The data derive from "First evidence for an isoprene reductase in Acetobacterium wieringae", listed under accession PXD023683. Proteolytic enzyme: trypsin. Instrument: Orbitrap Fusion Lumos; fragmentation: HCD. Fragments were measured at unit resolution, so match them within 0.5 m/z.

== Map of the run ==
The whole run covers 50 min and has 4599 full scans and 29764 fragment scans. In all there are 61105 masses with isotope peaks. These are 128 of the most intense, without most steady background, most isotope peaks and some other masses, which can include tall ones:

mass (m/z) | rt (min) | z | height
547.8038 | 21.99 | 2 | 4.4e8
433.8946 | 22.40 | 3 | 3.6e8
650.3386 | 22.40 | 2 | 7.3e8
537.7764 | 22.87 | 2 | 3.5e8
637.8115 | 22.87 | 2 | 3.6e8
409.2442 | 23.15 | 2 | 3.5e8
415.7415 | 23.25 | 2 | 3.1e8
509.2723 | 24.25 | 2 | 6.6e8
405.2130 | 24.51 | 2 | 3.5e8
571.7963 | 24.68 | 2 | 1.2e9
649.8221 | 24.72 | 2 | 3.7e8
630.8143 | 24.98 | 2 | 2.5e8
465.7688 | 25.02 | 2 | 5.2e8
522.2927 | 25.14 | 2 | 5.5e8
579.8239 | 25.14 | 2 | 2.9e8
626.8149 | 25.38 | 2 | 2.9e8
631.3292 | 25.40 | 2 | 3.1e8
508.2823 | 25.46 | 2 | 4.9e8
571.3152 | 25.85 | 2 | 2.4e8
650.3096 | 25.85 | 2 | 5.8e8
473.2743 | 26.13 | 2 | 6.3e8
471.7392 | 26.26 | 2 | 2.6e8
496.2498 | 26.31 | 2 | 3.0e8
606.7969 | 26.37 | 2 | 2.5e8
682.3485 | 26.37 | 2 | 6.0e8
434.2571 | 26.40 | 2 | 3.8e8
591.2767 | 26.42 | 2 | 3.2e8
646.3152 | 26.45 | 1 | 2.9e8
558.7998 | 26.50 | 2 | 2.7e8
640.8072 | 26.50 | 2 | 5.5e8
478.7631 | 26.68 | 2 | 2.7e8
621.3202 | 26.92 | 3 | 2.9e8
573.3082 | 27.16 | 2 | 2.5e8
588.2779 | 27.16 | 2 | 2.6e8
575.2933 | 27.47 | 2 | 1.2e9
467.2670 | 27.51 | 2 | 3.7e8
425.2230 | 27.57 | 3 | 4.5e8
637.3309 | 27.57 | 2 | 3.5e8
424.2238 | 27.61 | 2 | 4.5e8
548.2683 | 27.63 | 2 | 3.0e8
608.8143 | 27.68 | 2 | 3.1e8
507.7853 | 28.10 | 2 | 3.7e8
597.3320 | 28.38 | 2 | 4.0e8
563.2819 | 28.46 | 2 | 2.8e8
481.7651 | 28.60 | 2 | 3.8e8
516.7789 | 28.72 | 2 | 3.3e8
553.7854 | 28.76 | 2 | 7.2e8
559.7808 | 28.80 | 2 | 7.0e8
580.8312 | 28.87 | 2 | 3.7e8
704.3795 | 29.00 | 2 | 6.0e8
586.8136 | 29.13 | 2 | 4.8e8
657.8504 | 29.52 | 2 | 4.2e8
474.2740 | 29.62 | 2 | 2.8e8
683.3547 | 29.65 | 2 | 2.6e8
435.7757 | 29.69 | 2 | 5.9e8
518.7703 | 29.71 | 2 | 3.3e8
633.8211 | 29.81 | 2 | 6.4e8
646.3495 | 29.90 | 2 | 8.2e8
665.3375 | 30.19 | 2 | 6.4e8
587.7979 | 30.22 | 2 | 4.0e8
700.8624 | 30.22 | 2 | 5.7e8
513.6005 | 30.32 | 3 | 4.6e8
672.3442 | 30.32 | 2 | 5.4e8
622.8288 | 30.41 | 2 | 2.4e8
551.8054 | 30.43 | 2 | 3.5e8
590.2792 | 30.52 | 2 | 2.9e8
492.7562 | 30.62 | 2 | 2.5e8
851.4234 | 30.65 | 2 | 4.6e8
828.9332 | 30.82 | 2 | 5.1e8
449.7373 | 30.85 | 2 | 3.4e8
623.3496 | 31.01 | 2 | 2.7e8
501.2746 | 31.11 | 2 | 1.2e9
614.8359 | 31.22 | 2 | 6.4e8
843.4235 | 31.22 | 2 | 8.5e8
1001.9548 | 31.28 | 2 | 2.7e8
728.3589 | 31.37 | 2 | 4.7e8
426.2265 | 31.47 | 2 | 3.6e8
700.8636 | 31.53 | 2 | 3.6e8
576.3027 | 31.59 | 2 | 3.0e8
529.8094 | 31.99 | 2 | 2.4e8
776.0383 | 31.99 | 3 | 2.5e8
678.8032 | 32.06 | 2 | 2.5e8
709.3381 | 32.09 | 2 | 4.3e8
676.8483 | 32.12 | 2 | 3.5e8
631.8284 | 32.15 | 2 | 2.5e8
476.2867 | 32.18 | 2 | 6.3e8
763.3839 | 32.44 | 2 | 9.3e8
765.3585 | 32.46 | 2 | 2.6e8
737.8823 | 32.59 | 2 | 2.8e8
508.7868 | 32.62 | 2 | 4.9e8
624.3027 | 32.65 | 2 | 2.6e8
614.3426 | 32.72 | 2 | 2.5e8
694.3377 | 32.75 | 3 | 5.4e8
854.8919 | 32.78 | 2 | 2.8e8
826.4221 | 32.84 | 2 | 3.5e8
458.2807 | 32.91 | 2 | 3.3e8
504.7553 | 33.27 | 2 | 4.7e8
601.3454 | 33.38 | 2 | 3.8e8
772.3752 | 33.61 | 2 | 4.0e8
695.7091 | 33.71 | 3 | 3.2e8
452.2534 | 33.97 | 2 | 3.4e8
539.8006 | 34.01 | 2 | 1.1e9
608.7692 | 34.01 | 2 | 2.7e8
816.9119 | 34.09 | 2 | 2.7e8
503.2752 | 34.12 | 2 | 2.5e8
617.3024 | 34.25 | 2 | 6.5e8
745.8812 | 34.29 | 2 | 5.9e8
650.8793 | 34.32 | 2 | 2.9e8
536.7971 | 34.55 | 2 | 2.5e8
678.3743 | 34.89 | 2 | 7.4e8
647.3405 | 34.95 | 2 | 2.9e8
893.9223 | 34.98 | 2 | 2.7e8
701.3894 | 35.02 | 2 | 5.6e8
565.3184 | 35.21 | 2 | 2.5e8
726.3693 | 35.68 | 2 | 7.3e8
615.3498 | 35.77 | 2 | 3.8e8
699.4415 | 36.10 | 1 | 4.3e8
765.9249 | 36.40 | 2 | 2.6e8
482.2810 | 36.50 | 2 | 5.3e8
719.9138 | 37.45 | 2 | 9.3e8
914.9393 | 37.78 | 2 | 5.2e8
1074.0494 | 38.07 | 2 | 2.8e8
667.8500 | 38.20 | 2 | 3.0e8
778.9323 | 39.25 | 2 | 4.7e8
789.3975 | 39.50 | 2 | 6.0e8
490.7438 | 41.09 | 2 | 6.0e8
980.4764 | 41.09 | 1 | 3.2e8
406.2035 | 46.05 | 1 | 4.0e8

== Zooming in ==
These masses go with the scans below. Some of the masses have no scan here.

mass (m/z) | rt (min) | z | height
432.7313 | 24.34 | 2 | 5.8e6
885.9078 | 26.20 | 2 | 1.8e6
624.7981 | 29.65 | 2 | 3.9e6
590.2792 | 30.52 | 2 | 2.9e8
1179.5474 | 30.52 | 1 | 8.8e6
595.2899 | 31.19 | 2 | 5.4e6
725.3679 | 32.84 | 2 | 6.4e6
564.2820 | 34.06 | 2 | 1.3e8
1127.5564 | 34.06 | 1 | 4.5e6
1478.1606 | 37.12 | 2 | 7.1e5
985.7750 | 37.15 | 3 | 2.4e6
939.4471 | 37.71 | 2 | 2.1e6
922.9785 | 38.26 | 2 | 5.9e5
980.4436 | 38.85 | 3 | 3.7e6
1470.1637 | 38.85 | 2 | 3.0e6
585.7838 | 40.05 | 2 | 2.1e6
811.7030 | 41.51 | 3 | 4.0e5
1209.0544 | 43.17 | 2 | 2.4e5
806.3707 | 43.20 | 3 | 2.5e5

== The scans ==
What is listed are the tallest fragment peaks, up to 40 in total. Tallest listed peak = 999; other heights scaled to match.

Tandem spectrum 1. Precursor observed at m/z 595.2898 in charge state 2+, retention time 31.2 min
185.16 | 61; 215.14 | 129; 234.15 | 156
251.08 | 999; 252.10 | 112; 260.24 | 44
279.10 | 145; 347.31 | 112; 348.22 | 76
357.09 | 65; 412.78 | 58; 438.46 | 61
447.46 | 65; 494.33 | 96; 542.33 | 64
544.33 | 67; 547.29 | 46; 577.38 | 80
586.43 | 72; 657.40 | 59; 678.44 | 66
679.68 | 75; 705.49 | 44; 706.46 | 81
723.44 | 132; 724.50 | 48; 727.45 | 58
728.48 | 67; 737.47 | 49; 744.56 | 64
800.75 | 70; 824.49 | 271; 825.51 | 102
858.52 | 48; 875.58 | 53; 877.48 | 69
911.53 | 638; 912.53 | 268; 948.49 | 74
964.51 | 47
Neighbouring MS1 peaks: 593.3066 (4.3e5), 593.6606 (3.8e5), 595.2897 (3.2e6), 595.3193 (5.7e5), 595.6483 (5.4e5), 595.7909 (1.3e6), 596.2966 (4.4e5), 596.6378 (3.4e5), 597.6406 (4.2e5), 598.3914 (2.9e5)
Candidate: DYSTQTFLSK
Confidence in the match: 95%
Identified fragments:
251.08	a2
911.53	y8
824.49	y7
912.53	y8 iso1
234.15	y2
279.10	b2
723.44	y6
347.31	y3
825.51	y7 iso1
494.33	y4
706.46	y6-NH3
577.38	y5-H2O
586.43	p-H2O++
678.44	b6-H2O
412.78	y7++
724.50	y6 iso1
705.49	y6-H2O

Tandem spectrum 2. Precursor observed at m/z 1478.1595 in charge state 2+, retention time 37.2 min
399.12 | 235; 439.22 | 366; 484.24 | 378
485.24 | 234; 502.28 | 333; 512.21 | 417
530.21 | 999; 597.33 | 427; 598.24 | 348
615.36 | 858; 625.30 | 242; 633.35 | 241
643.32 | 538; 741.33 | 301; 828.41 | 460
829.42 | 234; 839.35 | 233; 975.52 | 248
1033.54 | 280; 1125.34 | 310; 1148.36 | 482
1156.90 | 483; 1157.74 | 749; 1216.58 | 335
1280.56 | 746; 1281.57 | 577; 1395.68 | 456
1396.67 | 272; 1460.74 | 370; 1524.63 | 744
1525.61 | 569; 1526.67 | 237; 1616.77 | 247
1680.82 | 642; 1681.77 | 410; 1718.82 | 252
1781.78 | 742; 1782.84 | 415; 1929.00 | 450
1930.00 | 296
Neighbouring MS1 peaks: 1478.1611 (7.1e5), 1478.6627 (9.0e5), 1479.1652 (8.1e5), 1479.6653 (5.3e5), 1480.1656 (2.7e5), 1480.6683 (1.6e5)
Candidate: LEGDDIPVSTFTGVEDGTFM(+15.99)SGSSAYEK
Confidence in the match: 99%
Identified fragments:
530.21	b5
615.36	a6
1280.56	y12
1524.63	y14
1781.78	y17
1680.82	y16
1281.57	y12 iso1
1525.61	y14 iso1
643.32	b6
1156.90	y22++
828.41	y8
1395.68	y13
1929.00	y18
597.33	y5
512.21	b5-H2O
1782.84	y17 iso1
1681.77	y16 iso1
439.22	y3
502.28	a5
741.33	y7
1930.00	y18 iso1
1396.67	y13 iso1
975.52	y9
625.30	b6-H2O
829.42	y8 iso1
839.35	b8

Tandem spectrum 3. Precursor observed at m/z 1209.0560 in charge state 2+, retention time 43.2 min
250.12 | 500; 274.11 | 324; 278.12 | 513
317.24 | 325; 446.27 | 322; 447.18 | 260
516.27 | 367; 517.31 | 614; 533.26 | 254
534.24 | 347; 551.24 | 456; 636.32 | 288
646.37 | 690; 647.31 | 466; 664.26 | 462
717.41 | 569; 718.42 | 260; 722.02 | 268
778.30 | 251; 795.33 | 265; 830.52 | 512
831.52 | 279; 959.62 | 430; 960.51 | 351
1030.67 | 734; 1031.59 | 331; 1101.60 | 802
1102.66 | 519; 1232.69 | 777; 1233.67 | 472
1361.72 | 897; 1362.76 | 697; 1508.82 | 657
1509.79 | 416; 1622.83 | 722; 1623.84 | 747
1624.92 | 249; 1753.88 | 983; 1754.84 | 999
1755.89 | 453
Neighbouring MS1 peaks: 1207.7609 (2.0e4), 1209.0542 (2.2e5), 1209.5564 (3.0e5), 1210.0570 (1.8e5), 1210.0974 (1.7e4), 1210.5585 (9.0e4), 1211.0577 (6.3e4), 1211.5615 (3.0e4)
Candidate: NYTGDIMNFEMAAELAEAEGIK
Confidence in the match: 99%
Identified fragments:
1754.84	y16 iso1
1753.88	y16
1361.72	y13
1101.60	y11
1232.69	y12
1623.84	y15 iso1
1030.67	y10
1622.83	y15
1362.76	y13 iso1
646.37	y6
1508.82	y14
517.31	y5
717.41	y7
1102.66	y11 iso1
278.12	b2
830.52	y8
250.12	a2
1233.67	y12 iso1
664.26	b6
551.24	b5
959.62	y9
1509.79	y14 iso1
534.24	b5-NH3
1031.59	y10 iso1
317.24	y3
446.27	y4
636.32	a6
831.52	y8 iso1
795.33	b7
718.42	y7 iso1
533.26	b5-H2O
778.30	b7-NH3

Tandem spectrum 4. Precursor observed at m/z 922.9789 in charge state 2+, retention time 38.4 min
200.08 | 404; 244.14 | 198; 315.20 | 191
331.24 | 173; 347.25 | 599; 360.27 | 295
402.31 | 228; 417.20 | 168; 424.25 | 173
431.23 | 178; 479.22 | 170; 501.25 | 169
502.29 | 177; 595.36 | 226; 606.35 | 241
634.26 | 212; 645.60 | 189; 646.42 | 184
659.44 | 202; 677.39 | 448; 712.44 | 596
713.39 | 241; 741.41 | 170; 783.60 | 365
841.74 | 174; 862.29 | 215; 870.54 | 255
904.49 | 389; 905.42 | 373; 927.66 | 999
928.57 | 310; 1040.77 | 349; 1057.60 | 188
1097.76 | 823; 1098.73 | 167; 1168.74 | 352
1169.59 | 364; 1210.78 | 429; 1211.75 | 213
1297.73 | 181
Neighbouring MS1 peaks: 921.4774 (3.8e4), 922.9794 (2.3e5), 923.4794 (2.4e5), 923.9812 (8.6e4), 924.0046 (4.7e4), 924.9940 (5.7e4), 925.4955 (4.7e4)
Candidate: (+43.01)-GVFSNEAGLGSAPIAAAAAK
Confidence in the match: 85%
Other possibilities: something unlisted [15%]
Identified fragments:
927.66	y11
1097.76	y13
347.25	b3
712.44	y8
677.39	b6
200.08	b2
783.60	y9
1168.74	y14
1040.77	y12
928.57	y11 iso1
360.27	y4
870.54	y10
713.39	y8 iso1
659.44	b6-H2O
1297.73	y15
431.23	y5
502.29	y6
1098.73	y13 iso1

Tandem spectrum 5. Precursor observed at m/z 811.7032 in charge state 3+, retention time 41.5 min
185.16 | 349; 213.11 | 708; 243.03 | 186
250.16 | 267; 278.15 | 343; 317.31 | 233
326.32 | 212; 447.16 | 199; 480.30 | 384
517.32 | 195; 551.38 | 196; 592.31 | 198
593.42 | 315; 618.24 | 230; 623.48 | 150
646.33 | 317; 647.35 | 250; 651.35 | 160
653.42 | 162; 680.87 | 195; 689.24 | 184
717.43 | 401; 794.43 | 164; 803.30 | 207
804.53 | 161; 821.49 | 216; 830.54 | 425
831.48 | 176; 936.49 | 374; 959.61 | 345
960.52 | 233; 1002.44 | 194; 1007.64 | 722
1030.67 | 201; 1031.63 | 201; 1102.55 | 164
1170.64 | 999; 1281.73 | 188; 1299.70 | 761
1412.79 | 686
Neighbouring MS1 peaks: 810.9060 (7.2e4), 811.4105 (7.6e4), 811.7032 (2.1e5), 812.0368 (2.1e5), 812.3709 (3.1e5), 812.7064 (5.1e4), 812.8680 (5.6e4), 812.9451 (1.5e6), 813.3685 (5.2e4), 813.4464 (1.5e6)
Relative to scan 3, the neutral mass is about 15.99 Da heavier. Recurring here: scan 3's b2, y3, y5, y6, y7, y8, y9 and y10.
Candidate: NYTGDIMNFEM(+15.99)AAELAEAEGIK
Confidence in the match: 70%
Other possibilities: NYTGDIM(+15.99)NFEMAAELAEAEGIK [15%]
Identified fragments (best match):
830.54	y8
717.43	y7
480.30	y9++
959.61	y9
278.15	b2
646.33	y6
593.42	b10++
250.16	a2
317.31	y3
960.52	y9 iso1
1030.67	y10
551.38	y11++ or b5
517.32	y5
689.24	y13++
831.48	y8 iso1

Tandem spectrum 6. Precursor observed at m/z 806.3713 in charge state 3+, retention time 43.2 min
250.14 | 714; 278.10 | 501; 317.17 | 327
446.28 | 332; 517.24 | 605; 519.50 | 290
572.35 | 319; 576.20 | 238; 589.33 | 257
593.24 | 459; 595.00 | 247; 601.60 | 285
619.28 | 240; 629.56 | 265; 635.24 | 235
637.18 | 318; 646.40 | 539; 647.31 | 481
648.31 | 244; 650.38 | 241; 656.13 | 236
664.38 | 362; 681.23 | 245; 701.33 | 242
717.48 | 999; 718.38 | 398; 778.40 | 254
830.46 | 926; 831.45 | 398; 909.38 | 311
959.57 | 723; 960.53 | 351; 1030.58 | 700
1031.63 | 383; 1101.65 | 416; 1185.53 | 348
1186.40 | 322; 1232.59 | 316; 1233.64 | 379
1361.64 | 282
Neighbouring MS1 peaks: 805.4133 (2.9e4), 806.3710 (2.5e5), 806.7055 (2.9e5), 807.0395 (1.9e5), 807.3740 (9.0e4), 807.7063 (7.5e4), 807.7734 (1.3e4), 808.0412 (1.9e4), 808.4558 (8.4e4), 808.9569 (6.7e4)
The same neutral mass as scan 3, at another charge and at about the same time. Recurring here: that scan's y6, y7, y8, y9, y10, y11, y12 and y13.
Candidate: NYTGDIMNFEMAAELAEAEGIK
Confidence in the match: 99%
Identified fragments:
717.48	y7
830.46	y8
959.57	y9
250.14	a2
1030.58	y10
517.24	y5
646.40	y6
278.10	b2
1101.65	y11
718.38	y7 iso1
831.45	y8 iso1
1031.63	y10 iso1
664.38	b6
960.53	y9 iso1
1185.53	b10
446.28	y4
317.17	y3
1186.40	b10 iso1
1232.59	y12
909.38	b8
1361.64	y13
778.40	b7-NH3
681.23	y13++

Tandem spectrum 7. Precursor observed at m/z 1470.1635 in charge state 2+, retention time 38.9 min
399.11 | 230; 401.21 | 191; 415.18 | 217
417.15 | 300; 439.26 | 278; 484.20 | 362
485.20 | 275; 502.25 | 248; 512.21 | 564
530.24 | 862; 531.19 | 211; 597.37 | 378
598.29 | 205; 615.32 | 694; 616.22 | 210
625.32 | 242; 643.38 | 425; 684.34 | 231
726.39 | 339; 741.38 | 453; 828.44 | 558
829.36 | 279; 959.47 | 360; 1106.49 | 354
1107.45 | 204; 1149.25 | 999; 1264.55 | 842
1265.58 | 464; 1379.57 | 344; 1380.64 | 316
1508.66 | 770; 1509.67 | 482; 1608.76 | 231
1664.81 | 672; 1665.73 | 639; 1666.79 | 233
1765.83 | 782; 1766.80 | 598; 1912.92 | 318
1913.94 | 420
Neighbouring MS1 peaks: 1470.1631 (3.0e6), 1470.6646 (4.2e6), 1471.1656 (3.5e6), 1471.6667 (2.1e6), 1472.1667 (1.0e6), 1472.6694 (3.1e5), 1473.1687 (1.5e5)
Against scan 2, the neutral mass is about 15.99 Da lighter. Shared peaks include scan 2's b5, b6, y3, y5, y7 and y8. Shifted by that mass: scan 2's y9 to 959.47, y12 to 1264.55, y13 to 1379.57, y14 to 1508.66, y16 to 1664.81.
Candidate: LEGDDIPVSTFTGVEDGTFMSGSSAYEK
Confidence in the match: 99%
Identified fragments:
1149.25	y22++
530.24	b5
1264.55	y12
1765.83	y17
1508.66	y14
615.32	a6
1664.81	y16
1665.73	y16 iso1
1766.80	y17 iso1
512.21	b5-H2O
828.44	y8
1509.67	y14 iso1
1265.58	y12 iso1
741.38	y7
643.38	b6
1913.94	y18 iso1
597.37	y5
959.47	y9
1106.49	y10
1379.57	y13
1912.92	y18
1380.64	y13 iso1
829.36	y8 iso1
439.26	y3
502.25	a5
625.32	b6-H2O
684.34	y6
415.18	b4
531.19	b5 iso1
1107.45	y10 iso1

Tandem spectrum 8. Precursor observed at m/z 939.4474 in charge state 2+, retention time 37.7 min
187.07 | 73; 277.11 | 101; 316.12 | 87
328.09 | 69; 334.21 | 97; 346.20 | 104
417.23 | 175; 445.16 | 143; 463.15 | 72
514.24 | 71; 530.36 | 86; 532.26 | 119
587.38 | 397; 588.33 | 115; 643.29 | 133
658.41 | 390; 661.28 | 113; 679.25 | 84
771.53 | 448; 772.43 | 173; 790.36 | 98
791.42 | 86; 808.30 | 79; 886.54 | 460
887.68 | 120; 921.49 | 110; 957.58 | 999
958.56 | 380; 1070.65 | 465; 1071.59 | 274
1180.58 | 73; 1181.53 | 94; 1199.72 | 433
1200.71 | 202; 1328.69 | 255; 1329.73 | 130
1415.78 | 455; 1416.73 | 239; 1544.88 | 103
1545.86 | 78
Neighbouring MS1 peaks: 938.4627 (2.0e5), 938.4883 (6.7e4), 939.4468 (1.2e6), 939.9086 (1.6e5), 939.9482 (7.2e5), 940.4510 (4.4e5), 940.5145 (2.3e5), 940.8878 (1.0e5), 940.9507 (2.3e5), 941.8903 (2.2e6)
Candidate: EGFESEEIADLAGLNQR
Confidence in the match: 99%
Identified fragments:
957.58	y9
1070.65	y10
886.54	y8
1415.78	y13
771.53	y7
1199.72	y11
587.38	y5
658.41	y6
958.56	y9 iso1
1071.59	y10 iso1
1328.69	y12
1416.73	y13 iso1
1200.71	y11 iso1
417.23	y3
772.43	y7 iso1
445.16	b4-H2O
1329.73	y12 iso1
887.68	y8 iso1
532.26	b5-H2O
588.33	y5 iso1
661.28	b6-H2O
921.49	b8
1544.88	y14
790.36	b7-H2O
334.21	b3
316.12	b3-H2O
530.36	y4
679.25	b6
808.30	b7
1545.86	y14 iso1
187.07	b2
463.15	b4

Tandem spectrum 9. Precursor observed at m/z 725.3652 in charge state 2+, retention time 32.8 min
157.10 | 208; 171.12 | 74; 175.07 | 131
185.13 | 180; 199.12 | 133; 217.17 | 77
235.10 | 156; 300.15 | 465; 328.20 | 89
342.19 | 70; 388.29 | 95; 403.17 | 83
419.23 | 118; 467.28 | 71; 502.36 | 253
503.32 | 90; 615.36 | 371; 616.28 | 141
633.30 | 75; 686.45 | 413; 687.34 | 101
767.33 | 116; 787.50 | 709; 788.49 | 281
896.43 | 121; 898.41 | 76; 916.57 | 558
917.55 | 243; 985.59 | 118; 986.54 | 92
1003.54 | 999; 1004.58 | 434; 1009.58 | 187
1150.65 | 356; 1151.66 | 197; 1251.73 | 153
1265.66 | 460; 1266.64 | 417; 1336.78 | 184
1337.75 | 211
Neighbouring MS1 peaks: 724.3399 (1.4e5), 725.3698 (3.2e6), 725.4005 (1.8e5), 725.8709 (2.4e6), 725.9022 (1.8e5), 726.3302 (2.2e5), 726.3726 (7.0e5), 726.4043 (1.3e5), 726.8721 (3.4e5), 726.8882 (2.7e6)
Candidate: IADFSETALNNVR
Confidence in the match: 90%
Identified fragments:
1003.54	y9
787.50	y7
916.57	y8
300.15	b3
1265.66	y11
1004.58	y9 iso1
1266.64	y11 iso1
686.45	y6
615.36	y5
1150.65	y10
788.49	y7 iso1
502.36	y4
917.55	y8 iso1
157.10	a2 or y1-H2O
1151.66	y10 iso1
1336.78	y12
185.13	b2
616.28	y5 iso1
175.07	y1
419.23	a4
985.59	y9-H2O
687.34	y6 iso1
388.29	y3
503.32	y4 iso1
898.41	y8-H2O
633.30	y11++

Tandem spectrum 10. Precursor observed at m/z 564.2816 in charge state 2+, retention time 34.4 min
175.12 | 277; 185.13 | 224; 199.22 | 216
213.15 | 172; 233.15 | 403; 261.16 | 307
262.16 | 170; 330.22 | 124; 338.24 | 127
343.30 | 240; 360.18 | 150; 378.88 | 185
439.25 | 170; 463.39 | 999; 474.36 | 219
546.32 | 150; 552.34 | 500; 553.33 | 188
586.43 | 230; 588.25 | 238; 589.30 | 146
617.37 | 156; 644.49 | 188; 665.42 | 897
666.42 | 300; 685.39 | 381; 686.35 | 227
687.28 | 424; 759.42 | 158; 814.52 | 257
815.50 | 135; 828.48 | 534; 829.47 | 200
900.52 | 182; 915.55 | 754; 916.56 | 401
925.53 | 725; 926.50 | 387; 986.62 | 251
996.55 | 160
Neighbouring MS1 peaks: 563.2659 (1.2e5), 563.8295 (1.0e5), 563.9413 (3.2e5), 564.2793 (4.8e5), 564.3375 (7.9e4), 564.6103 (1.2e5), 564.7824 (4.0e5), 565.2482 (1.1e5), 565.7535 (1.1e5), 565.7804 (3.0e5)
Candidate: MAPYIFTER
Confidence in the match: 99%
Identified fragments:
463.39	y7++ or b4
665.42	y5
925.53	y7
828.48	y6
552.34	y4
926.50	y7 iso1
666.42	y5 iso1
175.12	y1 or a2
185.13	b2-H2O
829.47	y6 iso1
553.33	y4 iso1
996.55	y8

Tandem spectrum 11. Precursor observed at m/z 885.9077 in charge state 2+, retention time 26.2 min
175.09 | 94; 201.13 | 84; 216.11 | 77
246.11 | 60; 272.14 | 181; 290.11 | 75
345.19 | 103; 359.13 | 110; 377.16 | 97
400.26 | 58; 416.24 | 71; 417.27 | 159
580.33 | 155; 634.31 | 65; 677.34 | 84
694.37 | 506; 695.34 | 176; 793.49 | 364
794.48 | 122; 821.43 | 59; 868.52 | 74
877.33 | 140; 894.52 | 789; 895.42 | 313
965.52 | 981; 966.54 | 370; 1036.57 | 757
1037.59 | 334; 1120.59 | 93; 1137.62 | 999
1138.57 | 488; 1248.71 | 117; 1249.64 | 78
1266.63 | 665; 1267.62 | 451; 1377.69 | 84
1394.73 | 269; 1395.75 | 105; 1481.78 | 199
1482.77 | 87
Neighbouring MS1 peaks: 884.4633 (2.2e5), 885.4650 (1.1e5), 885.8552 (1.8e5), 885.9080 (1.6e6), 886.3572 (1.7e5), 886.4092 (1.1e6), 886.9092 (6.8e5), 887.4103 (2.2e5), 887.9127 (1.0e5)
Candidate: MSASQETAATVNYNQR
Confidence in the match: 99%
Identified fragments:
1137.62	y10
965.52	y8
894.52	y7
1036.57	y9
1266.63	y11
694.37	y5
1138.57	y10 iso1
1267.62	y11 iso1
966.54	y8 iso1
793.49	y6
1037.59	y9 iso1
895.42	y7 iso1
1394.73	y12
1481.78	y13
272.14	b3-H2O
695.34	y5 iso1
417.27	y3
580.33	y4
794.48	y6 iso1
1248.71	y11-H2O
359.13	b4-H2O
1395.75	y12 iso1
377.16	b4
175.09	y1
1120.59	y10-NH3
1482.77	y13 iso1
201.13	b2-H2O
677.34	y5-NH3
1377.69	y12-NH3
290.11	b3
634.31	b6
400.26	y3-NH3

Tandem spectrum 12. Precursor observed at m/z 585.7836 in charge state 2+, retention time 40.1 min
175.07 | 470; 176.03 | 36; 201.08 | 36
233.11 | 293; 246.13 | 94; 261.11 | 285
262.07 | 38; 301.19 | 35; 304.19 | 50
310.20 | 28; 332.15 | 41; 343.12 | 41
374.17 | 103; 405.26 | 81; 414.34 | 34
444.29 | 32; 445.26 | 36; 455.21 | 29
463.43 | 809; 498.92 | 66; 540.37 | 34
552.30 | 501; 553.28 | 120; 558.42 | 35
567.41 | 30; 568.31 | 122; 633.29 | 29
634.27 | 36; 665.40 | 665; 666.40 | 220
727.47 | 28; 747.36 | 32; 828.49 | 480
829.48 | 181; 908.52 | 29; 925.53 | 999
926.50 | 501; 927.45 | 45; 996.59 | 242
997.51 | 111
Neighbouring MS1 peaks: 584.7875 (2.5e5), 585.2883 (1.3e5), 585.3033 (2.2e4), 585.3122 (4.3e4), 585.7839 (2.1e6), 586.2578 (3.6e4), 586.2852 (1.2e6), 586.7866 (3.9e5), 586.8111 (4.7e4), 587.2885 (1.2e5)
Compared with scan 10, this peptide measures about 43.00 Da heavier. Shared peaks include scan 10's y4, y5, y6, y7 and y8.
Candidate: (+43.01)-MAPYIFTER
Confidence in the match: 85%
Other possibilities: something unlisted [15%]
Identified fragments:
925.53	y7
463.43	y7++
665.40	y5
552.30	y4
926.50	y7 iso1
828.49	y6
175.07	b1 or y1
996.59	y8
666.40	y5 iso1
829.48	y6 iso1
553.28	y4 iso1
997.51	y8 iso1
246.13	b2
405.26	y3
498.92	y8++
304.19	y2
343.12	b3
908.52	y7-NH3

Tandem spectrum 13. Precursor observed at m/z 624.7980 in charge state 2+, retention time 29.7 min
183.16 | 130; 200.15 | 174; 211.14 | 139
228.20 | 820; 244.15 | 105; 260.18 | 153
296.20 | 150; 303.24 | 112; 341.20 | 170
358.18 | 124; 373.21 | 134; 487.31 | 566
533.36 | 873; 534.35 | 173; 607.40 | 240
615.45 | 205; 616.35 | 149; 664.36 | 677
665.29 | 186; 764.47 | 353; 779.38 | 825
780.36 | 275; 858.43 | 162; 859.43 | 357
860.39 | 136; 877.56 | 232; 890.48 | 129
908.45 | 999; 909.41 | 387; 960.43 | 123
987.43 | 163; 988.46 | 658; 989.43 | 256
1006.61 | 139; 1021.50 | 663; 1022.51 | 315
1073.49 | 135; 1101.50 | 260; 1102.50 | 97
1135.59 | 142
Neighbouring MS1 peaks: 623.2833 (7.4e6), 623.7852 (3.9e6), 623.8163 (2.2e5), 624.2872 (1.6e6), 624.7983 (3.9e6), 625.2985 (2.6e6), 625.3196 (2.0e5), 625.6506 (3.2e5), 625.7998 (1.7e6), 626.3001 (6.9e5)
Candidate: LNIEDMPSSSR
Confidence in the match: 99%
Identified fragments:
908.45	y8
533.36	y5
779.38	y7
228.20	b2
664.36	y6
1021.50	y9
909.41	y8 iso1
1022.51	y9 iso1
780.36	y7 iso1
665.29	y6 iso1
200.15	a2
534.35	y5 iso1
341.20	b3
987.43	b9
1135.59	y10
211.14	b2-NH3
890.48	y8-H2O
244.15	y2-H2O

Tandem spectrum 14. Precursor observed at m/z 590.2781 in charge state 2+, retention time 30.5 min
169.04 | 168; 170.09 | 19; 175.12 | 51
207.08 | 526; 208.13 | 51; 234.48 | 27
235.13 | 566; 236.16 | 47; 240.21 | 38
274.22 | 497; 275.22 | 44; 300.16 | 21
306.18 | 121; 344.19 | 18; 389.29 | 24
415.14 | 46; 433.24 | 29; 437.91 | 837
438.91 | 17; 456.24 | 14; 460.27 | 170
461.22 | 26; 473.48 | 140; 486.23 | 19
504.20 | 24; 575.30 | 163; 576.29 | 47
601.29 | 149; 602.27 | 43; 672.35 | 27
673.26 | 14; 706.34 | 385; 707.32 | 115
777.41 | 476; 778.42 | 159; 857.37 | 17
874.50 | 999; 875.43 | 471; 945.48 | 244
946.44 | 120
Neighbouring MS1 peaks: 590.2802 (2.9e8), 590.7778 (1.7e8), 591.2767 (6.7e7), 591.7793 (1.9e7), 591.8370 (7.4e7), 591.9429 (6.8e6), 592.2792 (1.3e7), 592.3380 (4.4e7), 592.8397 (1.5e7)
Candidate: SFAPAMDADVR
Confidence in the match: 99%
Identified fragments:
874.50	y8
437.91	y8++
235.13	b2
207.08	a2
274.22	y2
777.41	y7
875.43	y8 iso1
706.34	y6
945.48	y9
460.27	y4
575.30	y5
778.42	y7 iso1
473.48	y9++
306.18	b3
946.44	y9 iso1
707.32	y6 iso1
175.12	y1
576.29	y5 iso1
461.22	y4 iso1
857.37	y8-NH3
456.24	b5-H2O

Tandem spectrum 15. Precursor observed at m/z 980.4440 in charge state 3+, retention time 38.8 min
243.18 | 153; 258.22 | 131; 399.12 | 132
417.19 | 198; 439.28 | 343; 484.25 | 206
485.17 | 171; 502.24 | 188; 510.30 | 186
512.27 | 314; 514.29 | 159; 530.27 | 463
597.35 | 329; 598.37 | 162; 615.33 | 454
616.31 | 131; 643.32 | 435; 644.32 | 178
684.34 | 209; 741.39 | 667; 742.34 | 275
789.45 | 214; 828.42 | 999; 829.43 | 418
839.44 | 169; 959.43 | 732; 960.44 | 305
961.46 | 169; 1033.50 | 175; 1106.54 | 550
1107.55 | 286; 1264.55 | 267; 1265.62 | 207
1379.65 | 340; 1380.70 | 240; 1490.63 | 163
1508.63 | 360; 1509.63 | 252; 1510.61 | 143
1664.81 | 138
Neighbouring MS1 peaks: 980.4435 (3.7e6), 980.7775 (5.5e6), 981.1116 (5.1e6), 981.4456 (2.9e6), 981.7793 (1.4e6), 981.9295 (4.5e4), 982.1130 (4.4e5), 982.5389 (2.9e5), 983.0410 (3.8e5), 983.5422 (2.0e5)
Same neutral mass as scan 7, at another charge and at about the same time. Shared peaks include that scan's y7, y8, y9, y10, y12, y13, y14 and y16.
Candidate: LEGDDIPVSTFTGVEDGTFMSGSSAYEK
Confidence in the match: 99%
Identified fragments:
828.42	y8
959.43	y9
741.39	y7
1106.54	y10
530.27	b5
615.33	a6
643.32	b6
829.43	y8 iso1
1508.63	y14
439.28	y3
1379.65	y13
597.35	y5
512.27	b5-H2O
960.44	y9 iso1
1107.55	y10 iso1
742.34	y7 iso1
1264.55	y12
1509.63	y14 iso1
1380.70	y13 iso1
684.34	y6
1265.62	y12 iso1
502.24	a5
510.30	y4
644.32	b6 iso1
839.44	b8
1490.63	y14-H2O
598.37	y5 iso1
514.29	b10++
243.18	b2
1664.81	y16
258.22	y2-H2O

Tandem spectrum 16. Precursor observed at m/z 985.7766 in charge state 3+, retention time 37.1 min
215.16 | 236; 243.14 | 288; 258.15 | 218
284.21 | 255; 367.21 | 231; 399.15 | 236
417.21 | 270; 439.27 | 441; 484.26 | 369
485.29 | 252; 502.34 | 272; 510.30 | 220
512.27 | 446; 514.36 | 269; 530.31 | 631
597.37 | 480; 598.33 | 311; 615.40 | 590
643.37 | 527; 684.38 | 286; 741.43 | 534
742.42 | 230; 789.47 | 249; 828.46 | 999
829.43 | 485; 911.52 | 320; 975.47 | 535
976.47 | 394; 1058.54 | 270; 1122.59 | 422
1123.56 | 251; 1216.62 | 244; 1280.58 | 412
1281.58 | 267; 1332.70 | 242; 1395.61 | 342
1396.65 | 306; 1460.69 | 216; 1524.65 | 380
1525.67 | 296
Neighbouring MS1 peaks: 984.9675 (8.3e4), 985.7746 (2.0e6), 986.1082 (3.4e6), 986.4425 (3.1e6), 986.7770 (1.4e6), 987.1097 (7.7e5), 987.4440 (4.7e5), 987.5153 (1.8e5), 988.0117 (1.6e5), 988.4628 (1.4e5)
Same neutral mass as scan 2, at another charge and at about the same time. Shared peaks include that scan's y3, y5, y7, y8, y9, y12, y13 and y14.
Candidate: LEGDDIPVSTFTGVEDGTFM(+15.99)SGSSAYEK
Confidence in the match: 99%
Identified fragments:
828.46	y8
530.31	b5
615.40	a6
975.47	y9
741.43	y7
643.37	b6
829.43	y8 iso1
597.37	y5
512.27	b5-H2O
439.27	y3
1122.59	y10
1280.58	y12
976.47	y9 iso1
1524.65	y14
1395.61	y13
1396.65	y13 iso1
1525.67	y14 iso1
243.14	b2
684.38	y6
502.34	a5
514.36	b10++
1281.58	y12 iso1
1123.56	y10 iso1
1332.70	b13
215.16	a2
742.42	y7 iso1
510.30	y4
258.15	y2-H2O

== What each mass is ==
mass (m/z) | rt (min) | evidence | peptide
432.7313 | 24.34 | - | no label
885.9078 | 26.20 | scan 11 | MSASQETAATVNYNQR
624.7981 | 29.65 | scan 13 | LNIEDMPSSSR
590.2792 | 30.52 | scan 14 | SFAPAMDADVR
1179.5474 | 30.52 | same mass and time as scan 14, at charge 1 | SFAPAMDADVR
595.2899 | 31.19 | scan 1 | DYSTQTFLSK
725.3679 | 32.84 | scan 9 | IADFSETALNNVR
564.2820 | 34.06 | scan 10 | MAPYIFTER
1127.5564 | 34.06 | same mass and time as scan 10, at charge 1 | MAPYIFTER
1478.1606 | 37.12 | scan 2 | LEGDDIPVSTFTGVEDGTFM(+15.99)SGSSAYEK
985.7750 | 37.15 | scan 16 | LEGDDIPVSTFTGVEDGTFM(+15.99)SGSSAYEK
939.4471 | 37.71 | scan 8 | EGFESEEIADLAGLNQR
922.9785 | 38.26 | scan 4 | (+43.01)-GVFSNEAGLGSAPIAAAAAK
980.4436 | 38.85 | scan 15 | LEGDDIPVSTFTGVEDGTFMSGSSAYEK
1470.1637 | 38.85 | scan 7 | LEGDDIPVSTFTGVEDGTFMSGSSAYEK
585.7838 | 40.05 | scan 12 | (+43.01)-MAPYIFTER
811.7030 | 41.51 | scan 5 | NYTGDIMNFEM(+15.99)AAELAEAEGIK (site uncertain)
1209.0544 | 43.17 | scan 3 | NYTGDIMNFEMAAELAEAEGIK
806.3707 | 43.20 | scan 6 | NYTGDIMNFEMAAELAEAEGIK